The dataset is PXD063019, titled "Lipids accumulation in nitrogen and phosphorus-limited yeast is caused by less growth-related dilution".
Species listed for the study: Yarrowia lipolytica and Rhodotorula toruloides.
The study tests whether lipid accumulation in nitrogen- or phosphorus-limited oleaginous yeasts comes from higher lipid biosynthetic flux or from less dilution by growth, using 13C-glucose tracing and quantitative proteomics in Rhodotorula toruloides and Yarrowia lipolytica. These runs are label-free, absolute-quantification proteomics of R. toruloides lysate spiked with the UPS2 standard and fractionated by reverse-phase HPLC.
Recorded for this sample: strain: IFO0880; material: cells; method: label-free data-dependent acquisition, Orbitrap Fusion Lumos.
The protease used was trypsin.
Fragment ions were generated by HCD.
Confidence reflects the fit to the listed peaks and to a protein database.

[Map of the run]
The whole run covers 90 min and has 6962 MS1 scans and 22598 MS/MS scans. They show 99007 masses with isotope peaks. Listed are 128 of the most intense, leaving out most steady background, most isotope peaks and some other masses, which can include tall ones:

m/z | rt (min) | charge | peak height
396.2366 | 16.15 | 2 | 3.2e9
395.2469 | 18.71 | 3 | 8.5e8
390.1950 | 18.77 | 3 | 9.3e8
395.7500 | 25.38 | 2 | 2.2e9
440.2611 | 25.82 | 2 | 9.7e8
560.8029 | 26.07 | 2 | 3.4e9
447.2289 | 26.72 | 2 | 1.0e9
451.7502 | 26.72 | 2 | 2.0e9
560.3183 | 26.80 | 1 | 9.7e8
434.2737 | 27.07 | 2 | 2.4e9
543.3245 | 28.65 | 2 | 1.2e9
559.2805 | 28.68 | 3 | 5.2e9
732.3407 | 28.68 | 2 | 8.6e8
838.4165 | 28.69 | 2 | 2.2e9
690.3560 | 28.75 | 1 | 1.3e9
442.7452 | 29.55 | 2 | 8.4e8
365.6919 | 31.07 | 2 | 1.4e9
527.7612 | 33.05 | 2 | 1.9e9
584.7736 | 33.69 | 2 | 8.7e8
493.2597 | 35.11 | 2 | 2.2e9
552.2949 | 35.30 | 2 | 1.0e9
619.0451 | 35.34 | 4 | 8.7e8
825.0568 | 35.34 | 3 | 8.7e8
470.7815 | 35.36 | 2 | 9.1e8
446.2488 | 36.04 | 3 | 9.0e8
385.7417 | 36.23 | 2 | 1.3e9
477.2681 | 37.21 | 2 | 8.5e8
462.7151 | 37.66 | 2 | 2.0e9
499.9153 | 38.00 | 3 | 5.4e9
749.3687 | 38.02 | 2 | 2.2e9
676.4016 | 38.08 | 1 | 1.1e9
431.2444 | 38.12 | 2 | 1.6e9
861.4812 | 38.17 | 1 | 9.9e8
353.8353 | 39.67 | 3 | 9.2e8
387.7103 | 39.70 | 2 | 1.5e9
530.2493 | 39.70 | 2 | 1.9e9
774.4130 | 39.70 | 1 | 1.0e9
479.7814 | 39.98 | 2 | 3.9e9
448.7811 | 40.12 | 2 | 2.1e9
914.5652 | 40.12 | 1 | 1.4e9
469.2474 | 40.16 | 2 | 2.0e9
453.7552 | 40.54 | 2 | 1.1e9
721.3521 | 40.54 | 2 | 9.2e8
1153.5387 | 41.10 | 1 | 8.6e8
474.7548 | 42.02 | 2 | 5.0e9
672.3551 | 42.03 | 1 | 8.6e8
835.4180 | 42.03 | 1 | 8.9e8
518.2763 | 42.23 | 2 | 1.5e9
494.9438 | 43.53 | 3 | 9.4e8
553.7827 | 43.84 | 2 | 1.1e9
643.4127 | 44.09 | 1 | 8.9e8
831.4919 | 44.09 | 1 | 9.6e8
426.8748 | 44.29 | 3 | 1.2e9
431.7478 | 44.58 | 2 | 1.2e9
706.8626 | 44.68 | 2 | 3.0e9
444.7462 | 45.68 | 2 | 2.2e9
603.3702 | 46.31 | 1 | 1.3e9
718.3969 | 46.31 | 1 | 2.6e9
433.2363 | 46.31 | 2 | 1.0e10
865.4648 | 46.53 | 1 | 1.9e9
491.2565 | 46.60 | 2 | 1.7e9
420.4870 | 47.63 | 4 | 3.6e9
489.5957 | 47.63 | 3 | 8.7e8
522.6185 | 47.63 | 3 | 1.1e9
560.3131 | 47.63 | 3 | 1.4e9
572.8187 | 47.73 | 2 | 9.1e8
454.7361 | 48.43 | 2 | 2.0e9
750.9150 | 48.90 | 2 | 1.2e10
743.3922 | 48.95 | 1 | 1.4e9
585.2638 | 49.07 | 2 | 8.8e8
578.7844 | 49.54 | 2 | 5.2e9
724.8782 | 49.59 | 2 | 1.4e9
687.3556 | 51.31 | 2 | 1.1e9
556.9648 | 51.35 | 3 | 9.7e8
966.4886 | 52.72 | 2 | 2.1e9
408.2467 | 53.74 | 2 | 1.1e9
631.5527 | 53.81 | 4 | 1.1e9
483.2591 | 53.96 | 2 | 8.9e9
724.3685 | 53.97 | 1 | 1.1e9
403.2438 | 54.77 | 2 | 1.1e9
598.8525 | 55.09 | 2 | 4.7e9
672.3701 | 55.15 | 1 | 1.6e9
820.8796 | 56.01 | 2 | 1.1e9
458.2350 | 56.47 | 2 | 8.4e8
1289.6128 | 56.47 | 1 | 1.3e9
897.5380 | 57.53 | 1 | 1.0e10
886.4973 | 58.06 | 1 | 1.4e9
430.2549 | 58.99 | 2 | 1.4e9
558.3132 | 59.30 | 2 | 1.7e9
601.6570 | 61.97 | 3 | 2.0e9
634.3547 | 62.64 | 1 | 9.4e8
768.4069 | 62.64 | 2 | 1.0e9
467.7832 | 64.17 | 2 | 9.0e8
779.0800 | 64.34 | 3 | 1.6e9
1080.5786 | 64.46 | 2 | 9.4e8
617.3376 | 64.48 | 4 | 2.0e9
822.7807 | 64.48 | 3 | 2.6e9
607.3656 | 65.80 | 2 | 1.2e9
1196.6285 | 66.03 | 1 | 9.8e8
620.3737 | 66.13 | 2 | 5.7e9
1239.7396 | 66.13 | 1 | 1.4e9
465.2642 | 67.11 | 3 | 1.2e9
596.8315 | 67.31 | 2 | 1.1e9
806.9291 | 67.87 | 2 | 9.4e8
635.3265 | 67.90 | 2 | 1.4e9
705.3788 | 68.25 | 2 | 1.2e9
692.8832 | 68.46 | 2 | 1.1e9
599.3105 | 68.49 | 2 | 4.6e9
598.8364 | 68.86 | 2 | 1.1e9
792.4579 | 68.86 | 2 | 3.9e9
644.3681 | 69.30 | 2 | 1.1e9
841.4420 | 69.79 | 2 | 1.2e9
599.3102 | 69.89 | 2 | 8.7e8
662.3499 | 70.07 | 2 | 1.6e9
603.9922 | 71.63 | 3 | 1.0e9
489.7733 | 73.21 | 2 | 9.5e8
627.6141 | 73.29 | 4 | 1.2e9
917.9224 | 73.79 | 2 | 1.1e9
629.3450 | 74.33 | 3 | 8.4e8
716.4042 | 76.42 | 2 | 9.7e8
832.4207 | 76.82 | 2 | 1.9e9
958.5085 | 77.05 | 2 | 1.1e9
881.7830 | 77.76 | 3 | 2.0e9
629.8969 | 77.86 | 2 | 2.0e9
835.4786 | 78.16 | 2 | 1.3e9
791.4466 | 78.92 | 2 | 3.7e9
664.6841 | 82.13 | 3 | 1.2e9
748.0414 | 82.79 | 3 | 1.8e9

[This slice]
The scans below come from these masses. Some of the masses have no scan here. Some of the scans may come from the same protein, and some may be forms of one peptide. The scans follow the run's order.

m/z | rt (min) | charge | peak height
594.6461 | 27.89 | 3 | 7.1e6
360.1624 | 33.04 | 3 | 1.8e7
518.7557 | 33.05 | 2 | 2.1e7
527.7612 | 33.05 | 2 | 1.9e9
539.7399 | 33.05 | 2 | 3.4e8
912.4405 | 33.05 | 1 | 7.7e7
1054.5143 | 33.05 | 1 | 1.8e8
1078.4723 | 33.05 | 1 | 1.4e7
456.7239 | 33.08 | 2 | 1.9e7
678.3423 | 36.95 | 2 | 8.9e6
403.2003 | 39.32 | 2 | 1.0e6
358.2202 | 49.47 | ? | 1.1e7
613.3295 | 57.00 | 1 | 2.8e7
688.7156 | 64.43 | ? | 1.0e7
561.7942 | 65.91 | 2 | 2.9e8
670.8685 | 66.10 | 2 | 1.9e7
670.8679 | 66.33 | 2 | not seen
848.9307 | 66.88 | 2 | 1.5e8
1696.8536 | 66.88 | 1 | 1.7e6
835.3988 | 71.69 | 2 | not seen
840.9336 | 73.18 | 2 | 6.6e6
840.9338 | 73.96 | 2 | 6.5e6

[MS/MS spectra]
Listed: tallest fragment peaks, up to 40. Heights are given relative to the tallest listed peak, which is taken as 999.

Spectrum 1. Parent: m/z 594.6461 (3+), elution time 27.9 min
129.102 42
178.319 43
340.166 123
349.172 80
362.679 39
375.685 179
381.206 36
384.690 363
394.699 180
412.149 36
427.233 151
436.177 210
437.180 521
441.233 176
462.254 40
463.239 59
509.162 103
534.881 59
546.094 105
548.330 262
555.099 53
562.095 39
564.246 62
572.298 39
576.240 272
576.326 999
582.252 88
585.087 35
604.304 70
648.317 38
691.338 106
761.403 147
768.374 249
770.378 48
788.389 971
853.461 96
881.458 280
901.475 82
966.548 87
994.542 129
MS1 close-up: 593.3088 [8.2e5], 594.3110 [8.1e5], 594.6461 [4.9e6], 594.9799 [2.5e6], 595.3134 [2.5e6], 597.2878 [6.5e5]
Annotated peaks: 788.39 y8 | 384.69 b7²⁺ | 881.46 b8 | 768.37 b7 | 394.70 y8²⁺ | 375.69 b7-H2O²⁺ | 441.23 b8²⁺ | 994.54 b9 | 340.17 b6-H2O²⁺ | 691.34 y7 | 853.46 a8 | 966.55 a9 | 901.48 y9 | 349.17 b6²⁺ | 604.30 y6 | 770.38 y8-H2O
Top hit: RQHSSTAIIPSTSSGPR
Reliability: 0.90
Protein: Adenosylmethionine decarboxylase (AAT19DRAFT_11217, A0A2S9ZXG7)

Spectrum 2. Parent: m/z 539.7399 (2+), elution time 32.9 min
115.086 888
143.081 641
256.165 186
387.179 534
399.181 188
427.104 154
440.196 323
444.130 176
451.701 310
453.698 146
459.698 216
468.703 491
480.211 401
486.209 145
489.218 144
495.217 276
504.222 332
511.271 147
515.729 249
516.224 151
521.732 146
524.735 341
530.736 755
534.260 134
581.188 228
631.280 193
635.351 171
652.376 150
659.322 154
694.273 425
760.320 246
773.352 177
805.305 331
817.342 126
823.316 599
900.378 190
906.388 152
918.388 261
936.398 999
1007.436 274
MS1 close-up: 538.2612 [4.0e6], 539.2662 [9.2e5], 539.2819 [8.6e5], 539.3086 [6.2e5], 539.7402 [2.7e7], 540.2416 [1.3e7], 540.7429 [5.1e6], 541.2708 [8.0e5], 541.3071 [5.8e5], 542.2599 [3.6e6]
Annotated peaks: none
Top hit: no reliable match

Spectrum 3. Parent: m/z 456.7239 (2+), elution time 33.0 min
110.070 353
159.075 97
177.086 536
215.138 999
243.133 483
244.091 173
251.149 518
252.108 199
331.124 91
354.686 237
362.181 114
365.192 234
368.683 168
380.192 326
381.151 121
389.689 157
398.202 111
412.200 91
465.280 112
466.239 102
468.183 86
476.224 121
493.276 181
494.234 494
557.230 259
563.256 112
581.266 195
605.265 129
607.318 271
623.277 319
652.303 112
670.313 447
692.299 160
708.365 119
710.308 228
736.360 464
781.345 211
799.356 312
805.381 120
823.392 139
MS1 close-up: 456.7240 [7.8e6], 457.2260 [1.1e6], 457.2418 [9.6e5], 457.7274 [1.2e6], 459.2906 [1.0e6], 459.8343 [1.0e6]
Annotated peaks: 215.14 a2 | 177.09 y2 | 251.15 internal LH | 494.23 internal ELHN | 243.13 b2 | 736.36 b6 | 670.31 y6 | 110.07 Imm-H | 380.19 internal ELH | 799.36 y7 | 607.32 b5 | 557.23 y5 | 365.19 internal LHN | 781.35 y7-H2O | 252.11 internal HN | 493.28 b4 | 244.09 internal NE | 368.68 b6²⁺ | 823.39 b7 | 381.15 internal HNE | 805.38 b7-H2O | 708.37 a6 | 362.18 internal ELH-H2O | 465.28 a4 | 652.30 y6-H2O | 159.08 y2-H2O | 331.12 internal NES | 412.20 b7²⁺ | 468.18 internal HNES
Top hit: LELHNESA
Reliability: 0.99
Protein: Thioredoxin (FGENESH: predicted gene_1.491, A0A0K3C808)

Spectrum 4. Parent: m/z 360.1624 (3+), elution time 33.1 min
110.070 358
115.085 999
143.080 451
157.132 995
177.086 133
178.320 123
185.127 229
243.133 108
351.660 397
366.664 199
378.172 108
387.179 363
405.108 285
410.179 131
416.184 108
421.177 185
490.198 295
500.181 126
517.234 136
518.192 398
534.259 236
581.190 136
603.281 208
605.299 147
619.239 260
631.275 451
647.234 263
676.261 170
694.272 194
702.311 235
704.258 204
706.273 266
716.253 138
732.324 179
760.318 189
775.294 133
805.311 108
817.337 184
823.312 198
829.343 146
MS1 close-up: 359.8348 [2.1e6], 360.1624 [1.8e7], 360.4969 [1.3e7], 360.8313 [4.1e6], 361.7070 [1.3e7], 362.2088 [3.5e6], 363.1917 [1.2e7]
Annotated peaks: 115.09 a2 | 143.08 b2 | 518.19 internal LHNE[Cation:Al] | 110.07 Imm-H | 405.11 internal HNE[Cation:Al] | 823.31 y7 | 694.27 y6 | 676.26 y6-H2O | 581.19 y5 | 177.09 y2
Top hit: AALELHNESA, carrying an aluminium ion in place of three protons (+23.958 Da) at an undetermined site
Reliability: 0.90
Protein: Thioredoxin (FGENESH: predicted gene_1.491, A0A0K3C808)

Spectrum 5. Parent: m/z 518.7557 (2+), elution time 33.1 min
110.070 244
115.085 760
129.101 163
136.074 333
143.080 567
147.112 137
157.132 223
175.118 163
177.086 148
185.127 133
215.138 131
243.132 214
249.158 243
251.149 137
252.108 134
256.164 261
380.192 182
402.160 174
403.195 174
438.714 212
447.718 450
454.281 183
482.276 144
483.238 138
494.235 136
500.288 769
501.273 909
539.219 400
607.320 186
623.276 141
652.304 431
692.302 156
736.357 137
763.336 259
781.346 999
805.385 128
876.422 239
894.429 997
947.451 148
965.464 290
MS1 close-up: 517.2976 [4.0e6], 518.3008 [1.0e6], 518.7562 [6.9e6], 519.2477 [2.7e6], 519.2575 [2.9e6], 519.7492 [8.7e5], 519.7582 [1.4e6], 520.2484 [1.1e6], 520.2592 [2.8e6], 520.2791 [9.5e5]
Relative to scan 4, this peptide measures about 41.97 Da lighter. Shared peaks include scan 4's b2 and y2. Shifted by that mass: that scan's y5 to 539.22, y6 to 652.30, y7 to 781.35.
Annotated peaks: 781.35 y7 | 894.43 y8 | 115.09 a2 | 143.08 b2 | 447.72 y8²⁺ | 652.30 y6 | 539.22 y5 | 965.46 y9 | 256.16 b3 | 763.34 y7-H2O | 110.07 Imm-H | 876.42 y8-H2O | 157.13 internal AL-CO | 243.13 internal LE | 438.71 y8-H2O²⁺ | 380.19 internal ELH | 402.16 y4 | 177.09 y2 | 947.45 b9 | 483.24 y9²⁺ | 251.15 internal LH | 494.24 internal ELHN | 252.11 internal HN | 185.13 internal AL | 215.14 internal LE-CO
Top hit: AALELHNE[Dehydrated]SA
Reliability: 0.55
Also possible: AALELHNES[Dehydrated]A (prob. 0.30)
Protein: Thioredoxin (FGENESH: predicted gene_1.491, A0A0K3C808)

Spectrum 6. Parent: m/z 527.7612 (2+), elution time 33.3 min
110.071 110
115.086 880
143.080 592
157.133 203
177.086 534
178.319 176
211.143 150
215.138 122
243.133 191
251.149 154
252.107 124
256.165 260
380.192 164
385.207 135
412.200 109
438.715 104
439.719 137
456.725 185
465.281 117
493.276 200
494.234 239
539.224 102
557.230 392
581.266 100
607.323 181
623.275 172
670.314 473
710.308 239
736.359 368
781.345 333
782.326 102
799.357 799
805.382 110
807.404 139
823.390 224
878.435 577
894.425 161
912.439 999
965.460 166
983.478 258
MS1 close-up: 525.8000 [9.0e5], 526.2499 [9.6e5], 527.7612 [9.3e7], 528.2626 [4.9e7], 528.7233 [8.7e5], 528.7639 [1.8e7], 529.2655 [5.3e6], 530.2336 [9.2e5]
Against scan 4, the neutral mass is about 23.96 Da lighter. Shared peaks include that scan's b2 and y2. Moved by the same mass: scan 4's y5 to 557.23, y6 to 670.31, y7 to 799.36.
Annotated peaks: 912.44 y8 | 115.09 a2 | 799.36 y7 | 143.08 b2 | 878.44 b8 | 177.09 y2 | 670.31 y6 | 557.23 y5 | 781.35 y7-H2O | 256.17 b3 | 983.48 y9 | 494.23 internal ELHN | 493.28 internal LELH | 243.13 internal LE | 456.73 y8²⁺ | 965.46 b9 | 380.19 internal ELH | 894.43 y8-H2O | 251.15 internal LH | 439.72 b8²⁺ | 385.21 b4 | 252.11 internal HN | 215.14 internal LE-CO | 110.07 Imm-H | 539.22 y5-H2O | 782.33 y7-NH3
Top hit: AALELHNESA
Reliability: 0.99
Protein: Thioredoxin (FGENESH: predicted gene_1.491, A0A0K3C808)

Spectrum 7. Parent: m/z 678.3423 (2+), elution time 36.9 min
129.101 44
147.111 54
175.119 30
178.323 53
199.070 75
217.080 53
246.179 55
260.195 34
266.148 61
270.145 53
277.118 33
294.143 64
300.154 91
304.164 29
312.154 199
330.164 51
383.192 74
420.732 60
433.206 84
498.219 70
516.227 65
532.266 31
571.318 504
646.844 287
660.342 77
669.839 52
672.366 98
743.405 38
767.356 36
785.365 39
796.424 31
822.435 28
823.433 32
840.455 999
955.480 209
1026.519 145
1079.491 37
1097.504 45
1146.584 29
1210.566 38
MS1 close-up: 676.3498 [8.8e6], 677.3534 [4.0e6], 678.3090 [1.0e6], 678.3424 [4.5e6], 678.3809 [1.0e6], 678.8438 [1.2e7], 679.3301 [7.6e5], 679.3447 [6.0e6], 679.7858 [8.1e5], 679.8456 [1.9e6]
Annotated peaks: 840.46 y8 | 571.32 y5 | 955.48 y9 | 312.15 b3-H2O | 1026.52 y10 | 672.37 y6 | 300.15 internal LAD | 199.07 b2-H2O | 383.19 b4-H2O | 498.22 b5-H2O | 516.23 b5 | 420.73 y8²⁺ | 217.08 b2 | 270.15 internal PAT | 330.16 b3 | 785.37 b8 | 743.41 y7 | 767.36 b8-H2O | 823.43 y8-NH3 | 175.12 y1
Top hit: ESLADPATPPTTR
Reliability: 0.99
Protein: Signal recognition particle subunit SRP68 (FGENESH: predicted gene_6.246, A0A0K3CEU5)

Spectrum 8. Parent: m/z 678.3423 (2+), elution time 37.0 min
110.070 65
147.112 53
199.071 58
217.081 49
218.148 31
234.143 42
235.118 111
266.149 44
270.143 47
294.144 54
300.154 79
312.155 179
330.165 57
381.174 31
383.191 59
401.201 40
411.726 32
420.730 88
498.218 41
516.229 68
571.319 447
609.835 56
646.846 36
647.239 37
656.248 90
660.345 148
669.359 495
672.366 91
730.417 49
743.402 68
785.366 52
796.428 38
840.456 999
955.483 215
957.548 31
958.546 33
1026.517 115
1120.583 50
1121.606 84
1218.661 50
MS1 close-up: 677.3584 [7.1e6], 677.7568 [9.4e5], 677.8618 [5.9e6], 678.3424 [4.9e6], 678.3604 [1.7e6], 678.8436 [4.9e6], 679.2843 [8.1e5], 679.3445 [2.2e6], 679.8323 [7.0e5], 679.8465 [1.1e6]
Same precursor as scan 7 and at about the same time. The peaks in common include that scan's b8, y5, y6, y7, y8, y8²⁺, y9 and y10.
Annotated peaks: 840.46 y8 | 571.32 y5 | 955.48 y9 | 312.16 b3-H2O | 1026.52 y10 | 672.37 y6 | 420.73 y8²⁺ | 300.15 internal LAD | 743.40 y7 | 516.23 b5 | 383.19 b4-H2O | 199.07 b2-H2O | 330.17 b3 | 785.37 b8 | 217.08 b2 | 270.14 internal PAT | 498.22 b5-H2O | 401.20 b4 | 411.73 y8-H2O²⁺
Top hit: ESLADPATPPTTR
Reliability: 0.99
Protein: Signal recognition particle subunit SRP68 (FGENESH: predicted gene_6.246, A0A0K3CEU5)

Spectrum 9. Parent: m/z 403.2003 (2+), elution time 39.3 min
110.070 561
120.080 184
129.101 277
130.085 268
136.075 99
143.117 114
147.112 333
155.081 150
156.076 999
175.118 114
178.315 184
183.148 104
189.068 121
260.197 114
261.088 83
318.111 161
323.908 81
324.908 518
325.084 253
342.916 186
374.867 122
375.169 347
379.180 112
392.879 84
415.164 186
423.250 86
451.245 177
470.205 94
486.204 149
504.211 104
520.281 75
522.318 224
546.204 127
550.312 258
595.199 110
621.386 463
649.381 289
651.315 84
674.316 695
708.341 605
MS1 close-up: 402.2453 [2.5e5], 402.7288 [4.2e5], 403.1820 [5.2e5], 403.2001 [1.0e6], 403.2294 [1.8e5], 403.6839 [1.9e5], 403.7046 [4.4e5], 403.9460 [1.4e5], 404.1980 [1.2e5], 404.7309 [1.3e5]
Annotated peaks: 708.34 y6 | 147.11 y1 | 129.10 y1-H2O | 130.09 y1-NH3 | 415.16 b4 | 318.11 internal GME | 155.08 b2 | 546.20 b5 | 260.20 y2 | 651.32 y5 | 520.28 y4
Top hit: PGMEMLK
Reliability: 0.99
Protein: Phosphoinositide phospholipase C (FGENESH: predicted gene_3.99, A0A0K3CAY2)

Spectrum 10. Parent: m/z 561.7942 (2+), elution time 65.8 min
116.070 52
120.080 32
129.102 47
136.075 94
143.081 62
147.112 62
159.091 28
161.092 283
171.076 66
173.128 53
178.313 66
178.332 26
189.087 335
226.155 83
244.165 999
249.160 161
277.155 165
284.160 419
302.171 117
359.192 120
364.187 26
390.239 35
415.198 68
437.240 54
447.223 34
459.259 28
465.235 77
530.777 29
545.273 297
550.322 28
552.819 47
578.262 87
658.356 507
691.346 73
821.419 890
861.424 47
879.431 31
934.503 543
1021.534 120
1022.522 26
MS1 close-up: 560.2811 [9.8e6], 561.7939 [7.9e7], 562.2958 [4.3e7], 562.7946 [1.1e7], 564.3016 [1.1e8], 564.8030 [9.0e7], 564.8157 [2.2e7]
Annotated peaks: 244.17 y2 | 821.42 y6 | 934.50 y7 | 658.36 y5 | 284.16 b3-H2O | 189.09 b2 | 545.27 y4 | 161.09 a2 | 277.16 internal LY | 249.16 internal LY-CO | 1021.53 y8 | 359.19 y3 | 302.17 b3 | 136.08 Imm-Y | 578.26 internal YLWD | 226.16 y2-H2O | 465.24 b4 | 415.20 internal LWD | 171.08 b2-H2O | 147.11 y1 | 437.24 a4 | 129.10 y1-H2O | 390.24 internal LYL | 447.22 b4-H2O | 879.43 b7 | 159.09 Imm-W | 364.19 internal SLY
Top hit: TSLYLWDPK
Reliability: 0.99
Protein: Aminopeptidase (FGENESH: predicted gene_1.624, A0A0K3C7F8)

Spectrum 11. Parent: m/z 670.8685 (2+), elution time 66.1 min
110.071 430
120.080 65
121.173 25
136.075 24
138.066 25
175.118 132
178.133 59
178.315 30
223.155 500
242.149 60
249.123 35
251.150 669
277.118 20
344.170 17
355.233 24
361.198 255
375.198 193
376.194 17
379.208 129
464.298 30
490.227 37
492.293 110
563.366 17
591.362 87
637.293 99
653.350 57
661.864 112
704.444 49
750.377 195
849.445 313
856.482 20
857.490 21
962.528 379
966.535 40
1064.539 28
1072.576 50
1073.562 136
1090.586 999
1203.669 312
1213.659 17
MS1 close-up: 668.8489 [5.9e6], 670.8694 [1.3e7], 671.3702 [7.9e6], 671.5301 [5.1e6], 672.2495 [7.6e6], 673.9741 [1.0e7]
Annotated peaks: 1090.59 y9 | 251.15 b2 | 223.16 a2 | 110.07 Imm-H | 962.53 y8 | 849.45 y7 | 1203.67 y10 | 361.20 b3-H2O | 750.38 y6 | 375.20 y3 | 1073.56 y9-NH3 | 175.12 y1 | 379.21 b3 | 661.86 parent-H2O²⁺ | 492.29 b4 | 637.29 y5 | 591.36 b5 | 120.08 Imm-F | 242.15 internal LQ | 1072.58 y9-H2O | 704.44 b6 | 966.54 b8 | 490.23 y4 | 464.30 a4 | 355.23 internal LQI | 563.37 a5
Top hit: HLQIVLFDAER
Reliability: 0.99
Protein: Signal recognition particle subunit SRP68 (FGENESH: predicted gene_6.246, A0A0K3CEU5)

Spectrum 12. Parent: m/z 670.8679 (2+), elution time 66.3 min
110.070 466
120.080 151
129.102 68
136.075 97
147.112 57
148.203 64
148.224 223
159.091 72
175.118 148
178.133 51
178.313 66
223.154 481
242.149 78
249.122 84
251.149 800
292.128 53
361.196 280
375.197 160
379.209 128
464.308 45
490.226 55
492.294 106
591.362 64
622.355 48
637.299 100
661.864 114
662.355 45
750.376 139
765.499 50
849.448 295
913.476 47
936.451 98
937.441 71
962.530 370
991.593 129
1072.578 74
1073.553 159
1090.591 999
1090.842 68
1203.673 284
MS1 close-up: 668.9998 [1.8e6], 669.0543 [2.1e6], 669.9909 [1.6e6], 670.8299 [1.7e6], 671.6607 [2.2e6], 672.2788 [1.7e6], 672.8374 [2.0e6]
Same precursor as scan 11 and at about the same time. The peaks in common include scan 11's y3, y4, y5, y6, y7, y8, y9 and y10.
Annotated peaks: 1090.59 y9 | 251.15 b2 | 223.15 a2 | 110.07 Imm-H | 962.53 y8 | 849.45 y7 | 1203.67 y10 | 361.20 b3-H2O | 375.20 y3 | 1073.55 y9-NH3 | 120.08 Imm-F | 175.12 y1 | 750.38 y6 | 379.21 b3 | 661.86 parent-H2O²⁺ | 492.29 b4 | 637.30 y5 | 242.15 internal LQ | 1072.58 y9-H2O | 591.36 b5 | 490.23 y4 | 662.36 parent-NH3²⁺
Top hit: HLQIVLFDAER
Reliability: 0.99
Protein: Signal recognition particle subunit SRP68 (FGENESH: predicted gene_6.246, A0A0K3CEU5)

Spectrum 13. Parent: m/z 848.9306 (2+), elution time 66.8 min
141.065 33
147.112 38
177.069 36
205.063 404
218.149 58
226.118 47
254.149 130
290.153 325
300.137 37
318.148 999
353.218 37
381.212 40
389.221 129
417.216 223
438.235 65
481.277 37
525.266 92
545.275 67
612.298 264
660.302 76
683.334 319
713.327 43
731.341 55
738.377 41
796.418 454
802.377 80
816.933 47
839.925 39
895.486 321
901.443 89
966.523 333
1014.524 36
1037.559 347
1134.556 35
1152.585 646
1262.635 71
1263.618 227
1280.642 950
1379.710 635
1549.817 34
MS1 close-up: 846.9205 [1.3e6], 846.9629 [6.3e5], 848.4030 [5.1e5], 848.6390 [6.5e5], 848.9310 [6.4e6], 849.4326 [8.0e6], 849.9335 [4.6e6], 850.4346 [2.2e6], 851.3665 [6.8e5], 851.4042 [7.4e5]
Annotated peaks: 318.15 b3 | 1280.64 y13 | 1152.59 y12 | 1379.71 y14 | 796.42 y8 | 205.06 b2 | 1037.56 y11 | 966.52 y10 | 290.15 a3 | 895.49 y9 | 683.33 y7 | 612.30 y6 | 1263.62 y13-NH3 | 417.22 b4 | 254.15 b3-CH4SO | 389.22 a4 | 525.27 y5 | 901.44 b9 | 802.38 b8 | 660.30 b6 | 1262.64 y13-H2O | 545.28 b5 | 438.24 y4 | 218.15 y2 | 731.34 b7 | 816.93 parent-CH4SO²⁺ | 713.33 b7-H2O | 738.38 b8-CH4SO | 381.21 y3 | 839.93 parent-H2O²⁺ | 147.11 y1 | 300.14 b3-H2O | 353.22 b4-CH4SO | 481.28 b5-CH4SO | 1014.52 b10 | 177.07 a2 | 1549.82 y16 | 141.07 b2-CH4SO
Top hit: M[Oxidation]GLVQDAAVLASSGYAK
Reliability: 0.99
Protein: Aminopeptidase (FGENESH: predicted gene_1.624, A0A0K3C7F8)

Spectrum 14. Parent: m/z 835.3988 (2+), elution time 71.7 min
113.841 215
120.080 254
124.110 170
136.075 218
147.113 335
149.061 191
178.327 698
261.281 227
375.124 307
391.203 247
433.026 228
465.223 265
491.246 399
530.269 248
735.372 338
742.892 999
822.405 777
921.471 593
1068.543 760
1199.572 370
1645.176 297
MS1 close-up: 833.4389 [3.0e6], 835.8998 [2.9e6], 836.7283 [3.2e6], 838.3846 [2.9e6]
Annotated peaks: 822.41 y7 | 1068.54 y9 | 921.47 y8 | 491.25 y4 | 1199.57 y10 | 735.37 y6 | 147.11 y1 | 120.08 Imm-F
Top hit: LNNEMFVSMISEQK
Reliability: 0.99
Protein: ATP-dependent DNA helicase (AAT19DRAFT_13103, A0A2T0ADK1)

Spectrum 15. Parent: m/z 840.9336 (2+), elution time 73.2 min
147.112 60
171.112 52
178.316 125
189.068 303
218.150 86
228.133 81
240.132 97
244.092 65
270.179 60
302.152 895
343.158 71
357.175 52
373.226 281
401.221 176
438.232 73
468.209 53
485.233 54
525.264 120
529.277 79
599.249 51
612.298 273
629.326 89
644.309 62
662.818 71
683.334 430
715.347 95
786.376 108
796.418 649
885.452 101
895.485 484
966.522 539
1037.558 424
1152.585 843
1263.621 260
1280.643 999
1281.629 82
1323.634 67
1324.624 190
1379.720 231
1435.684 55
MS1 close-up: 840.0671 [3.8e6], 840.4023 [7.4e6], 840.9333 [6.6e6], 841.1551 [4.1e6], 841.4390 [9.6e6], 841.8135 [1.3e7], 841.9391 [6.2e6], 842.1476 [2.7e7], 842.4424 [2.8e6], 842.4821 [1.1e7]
Relative to scan 13, this peptide measures about 15.99 Da lighter. Shared peaks include that scan's y7, y8, y9, y10, y11, y12, y13 and y14. Shifted by that mass: scan 13's b2 to 189.07, b3 to 302.15, b4 to 401.22, b5 to 529.28, b6 to 644.31.
Annotated peaks: 1280.64 y13 | 302.15 b3 | 1152.59 y12 | 796.42 y8 | 966.52 y10 | 895.49 y9 | 683.33 y7 | 1037.56 y11 | 189.07 b2 | 373.23 a4 | 612.30 y6 | 1263.62 y13-NH3 | 1379.72 y14 | 401.22 b4 | 525.26 y5 | 786.38 b8 | 885.45 b9 | 715.35 b7 | 218.15 y2 | 228.13 internal VQ | 529.28 b5 | 438.23 y4 | 343.16 internal VQD | 244.09 internal QD | 644.31 b6 | 270.18 internal GLV | 147.11 y1 | 357.18 internal DAAV | 171.11 internal GL
Top hit: MGLVQDAAVLASSGYAK
Reliability: 0.99
Protein: Aminopeptidase (FGENESH: predicted gene_1.624, A0A0K3C7F8)

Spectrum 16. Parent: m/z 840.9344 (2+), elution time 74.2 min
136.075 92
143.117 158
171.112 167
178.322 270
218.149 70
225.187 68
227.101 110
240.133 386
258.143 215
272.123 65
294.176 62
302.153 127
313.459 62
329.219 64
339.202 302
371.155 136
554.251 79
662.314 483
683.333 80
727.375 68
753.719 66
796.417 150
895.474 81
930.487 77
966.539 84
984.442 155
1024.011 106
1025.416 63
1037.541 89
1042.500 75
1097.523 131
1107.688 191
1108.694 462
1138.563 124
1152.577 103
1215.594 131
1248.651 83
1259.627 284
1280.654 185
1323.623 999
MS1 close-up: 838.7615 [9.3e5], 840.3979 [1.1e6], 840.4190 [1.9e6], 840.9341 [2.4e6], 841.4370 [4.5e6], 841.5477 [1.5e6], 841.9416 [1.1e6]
Same precursor as scan 15. Shared peaks include scan 15's b3, y2, y7, y8, y9, y10, y12 and y13.
Annotated peaks: 1280.65 y13 | 796.42 y8 | 302.15 b3 | 1152.58 y12 | 136.08 Imm-Y | 966.54 y10 | 895.47 y9 | 683.33 y7 | 218.15 y2
Top hit: MGLVQDAAVLASSGYAK
Reliability: 0.90
Protein: Aminopeptidase (FGENESH: predicted gene_1.624, A0A0K3C7F8)

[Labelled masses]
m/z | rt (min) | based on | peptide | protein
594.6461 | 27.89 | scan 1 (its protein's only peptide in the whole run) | RQHSSTAIIPSTSSGPR | Adenosylmethionine decarboxylase (A0A2S9ZXG7) (rests on one peptide)
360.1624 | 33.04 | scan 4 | AALELHNESA plus an aluminium ion in place of three protons (+23.958 Da), site not determined | Thioredoxin (A0A0K3C808)
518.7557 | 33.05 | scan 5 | AALELHNE[Dehydrated]SA (site uncertain) | Thioredoxin (A0A0K3C808)
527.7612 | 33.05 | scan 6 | AALELHNESA | Thioredoxin (A0A0K3C808)
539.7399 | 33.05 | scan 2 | unknown | -
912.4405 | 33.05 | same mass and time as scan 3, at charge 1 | LELHNESA | Thioredoxin (A0A0K3C808)
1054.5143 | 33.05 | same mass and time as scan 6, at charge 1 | AALELHNESA | Thioredoxin (A0A0K3C808)
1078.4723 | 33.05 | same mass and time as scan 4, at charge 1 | AALELHNESA with an aluminium ion in place of three protons (+23.958 Da) (unlocalised) | Thioredoxin (A0A0K3C808)
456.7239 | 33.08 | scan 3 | LELHNESA | Thioredoxin (A0A0K3C808)
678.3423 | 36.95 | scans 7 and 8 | ESLADPATPPTTR | Signal recognition particle subunit SRP68 (A0A0K3CEU5)
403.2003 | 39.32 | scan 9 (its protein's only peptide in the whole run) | PGMEMLK | Phosphoinositide phospholipase C (A0A0K3CAY2) (rests on one peptide)
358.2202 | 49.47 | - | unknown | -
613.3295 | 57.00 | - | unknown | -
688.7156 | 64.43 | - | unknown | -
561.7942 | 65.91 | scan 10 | TSLYLWDPK | Aminopeptidase (A0A0K3C7F8)
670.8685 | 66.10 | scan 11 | HLQIVLFDAER | Signal recognition particle subunit SRP68 (A0A0K3CEU5)
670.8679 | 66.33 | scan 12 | HLQIVLFDAER | Signal recognition particle subunit SRP68 (A0A0K3CEU5)
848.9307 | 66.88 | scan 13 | M[Oxidation]GLVQDAAVLASSGYAK | Aminopeptidase (A0A0K3C7F8)
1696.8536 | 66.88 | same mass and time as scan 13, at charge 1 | M[Oxidation]GLVQDAAVLASSGYAK | Aminopeptidase (A0A0K3C7F8)
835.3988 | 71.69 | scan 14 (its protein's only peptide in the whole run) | LNNEMFVSMISEQK | ATP-dependent DNA helicase (A0A2T0ADK1) (rests on one peptide)
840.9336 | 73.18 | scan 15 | MGLVQDAAVLASSGYAK | Aminopeptidase (A0A0K3C7F8)
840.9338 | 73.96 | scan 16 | MGLVQDAAVLASSGYAK | Aminopeptidase (A0A0K3C7F8)

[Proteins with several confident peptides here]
- Scans 3, 4, 5 and 6: 2 peptides of Thioredoxin (FGENESH: predicted gene_1.491, A0A0K3C808). These scans cover residues 99-108 of its 108 residues.
- Scans 7, 8, 11 and 12: 2 peptides of Signal recognition particle subunit SRP68 (FGENESH: predicted gene_6.246, A0A0K3CEU5). These scans cover residues 75-85 and 95-107 of its 670 residues.
- Scans 10, 13, 15 and 16: 2 peptides of Aminopeptidase (FGENESH: predicted gene_1.624, A0A0K3C7F8). These scans cover residues 344-352 and 635-651 of its 938 residues.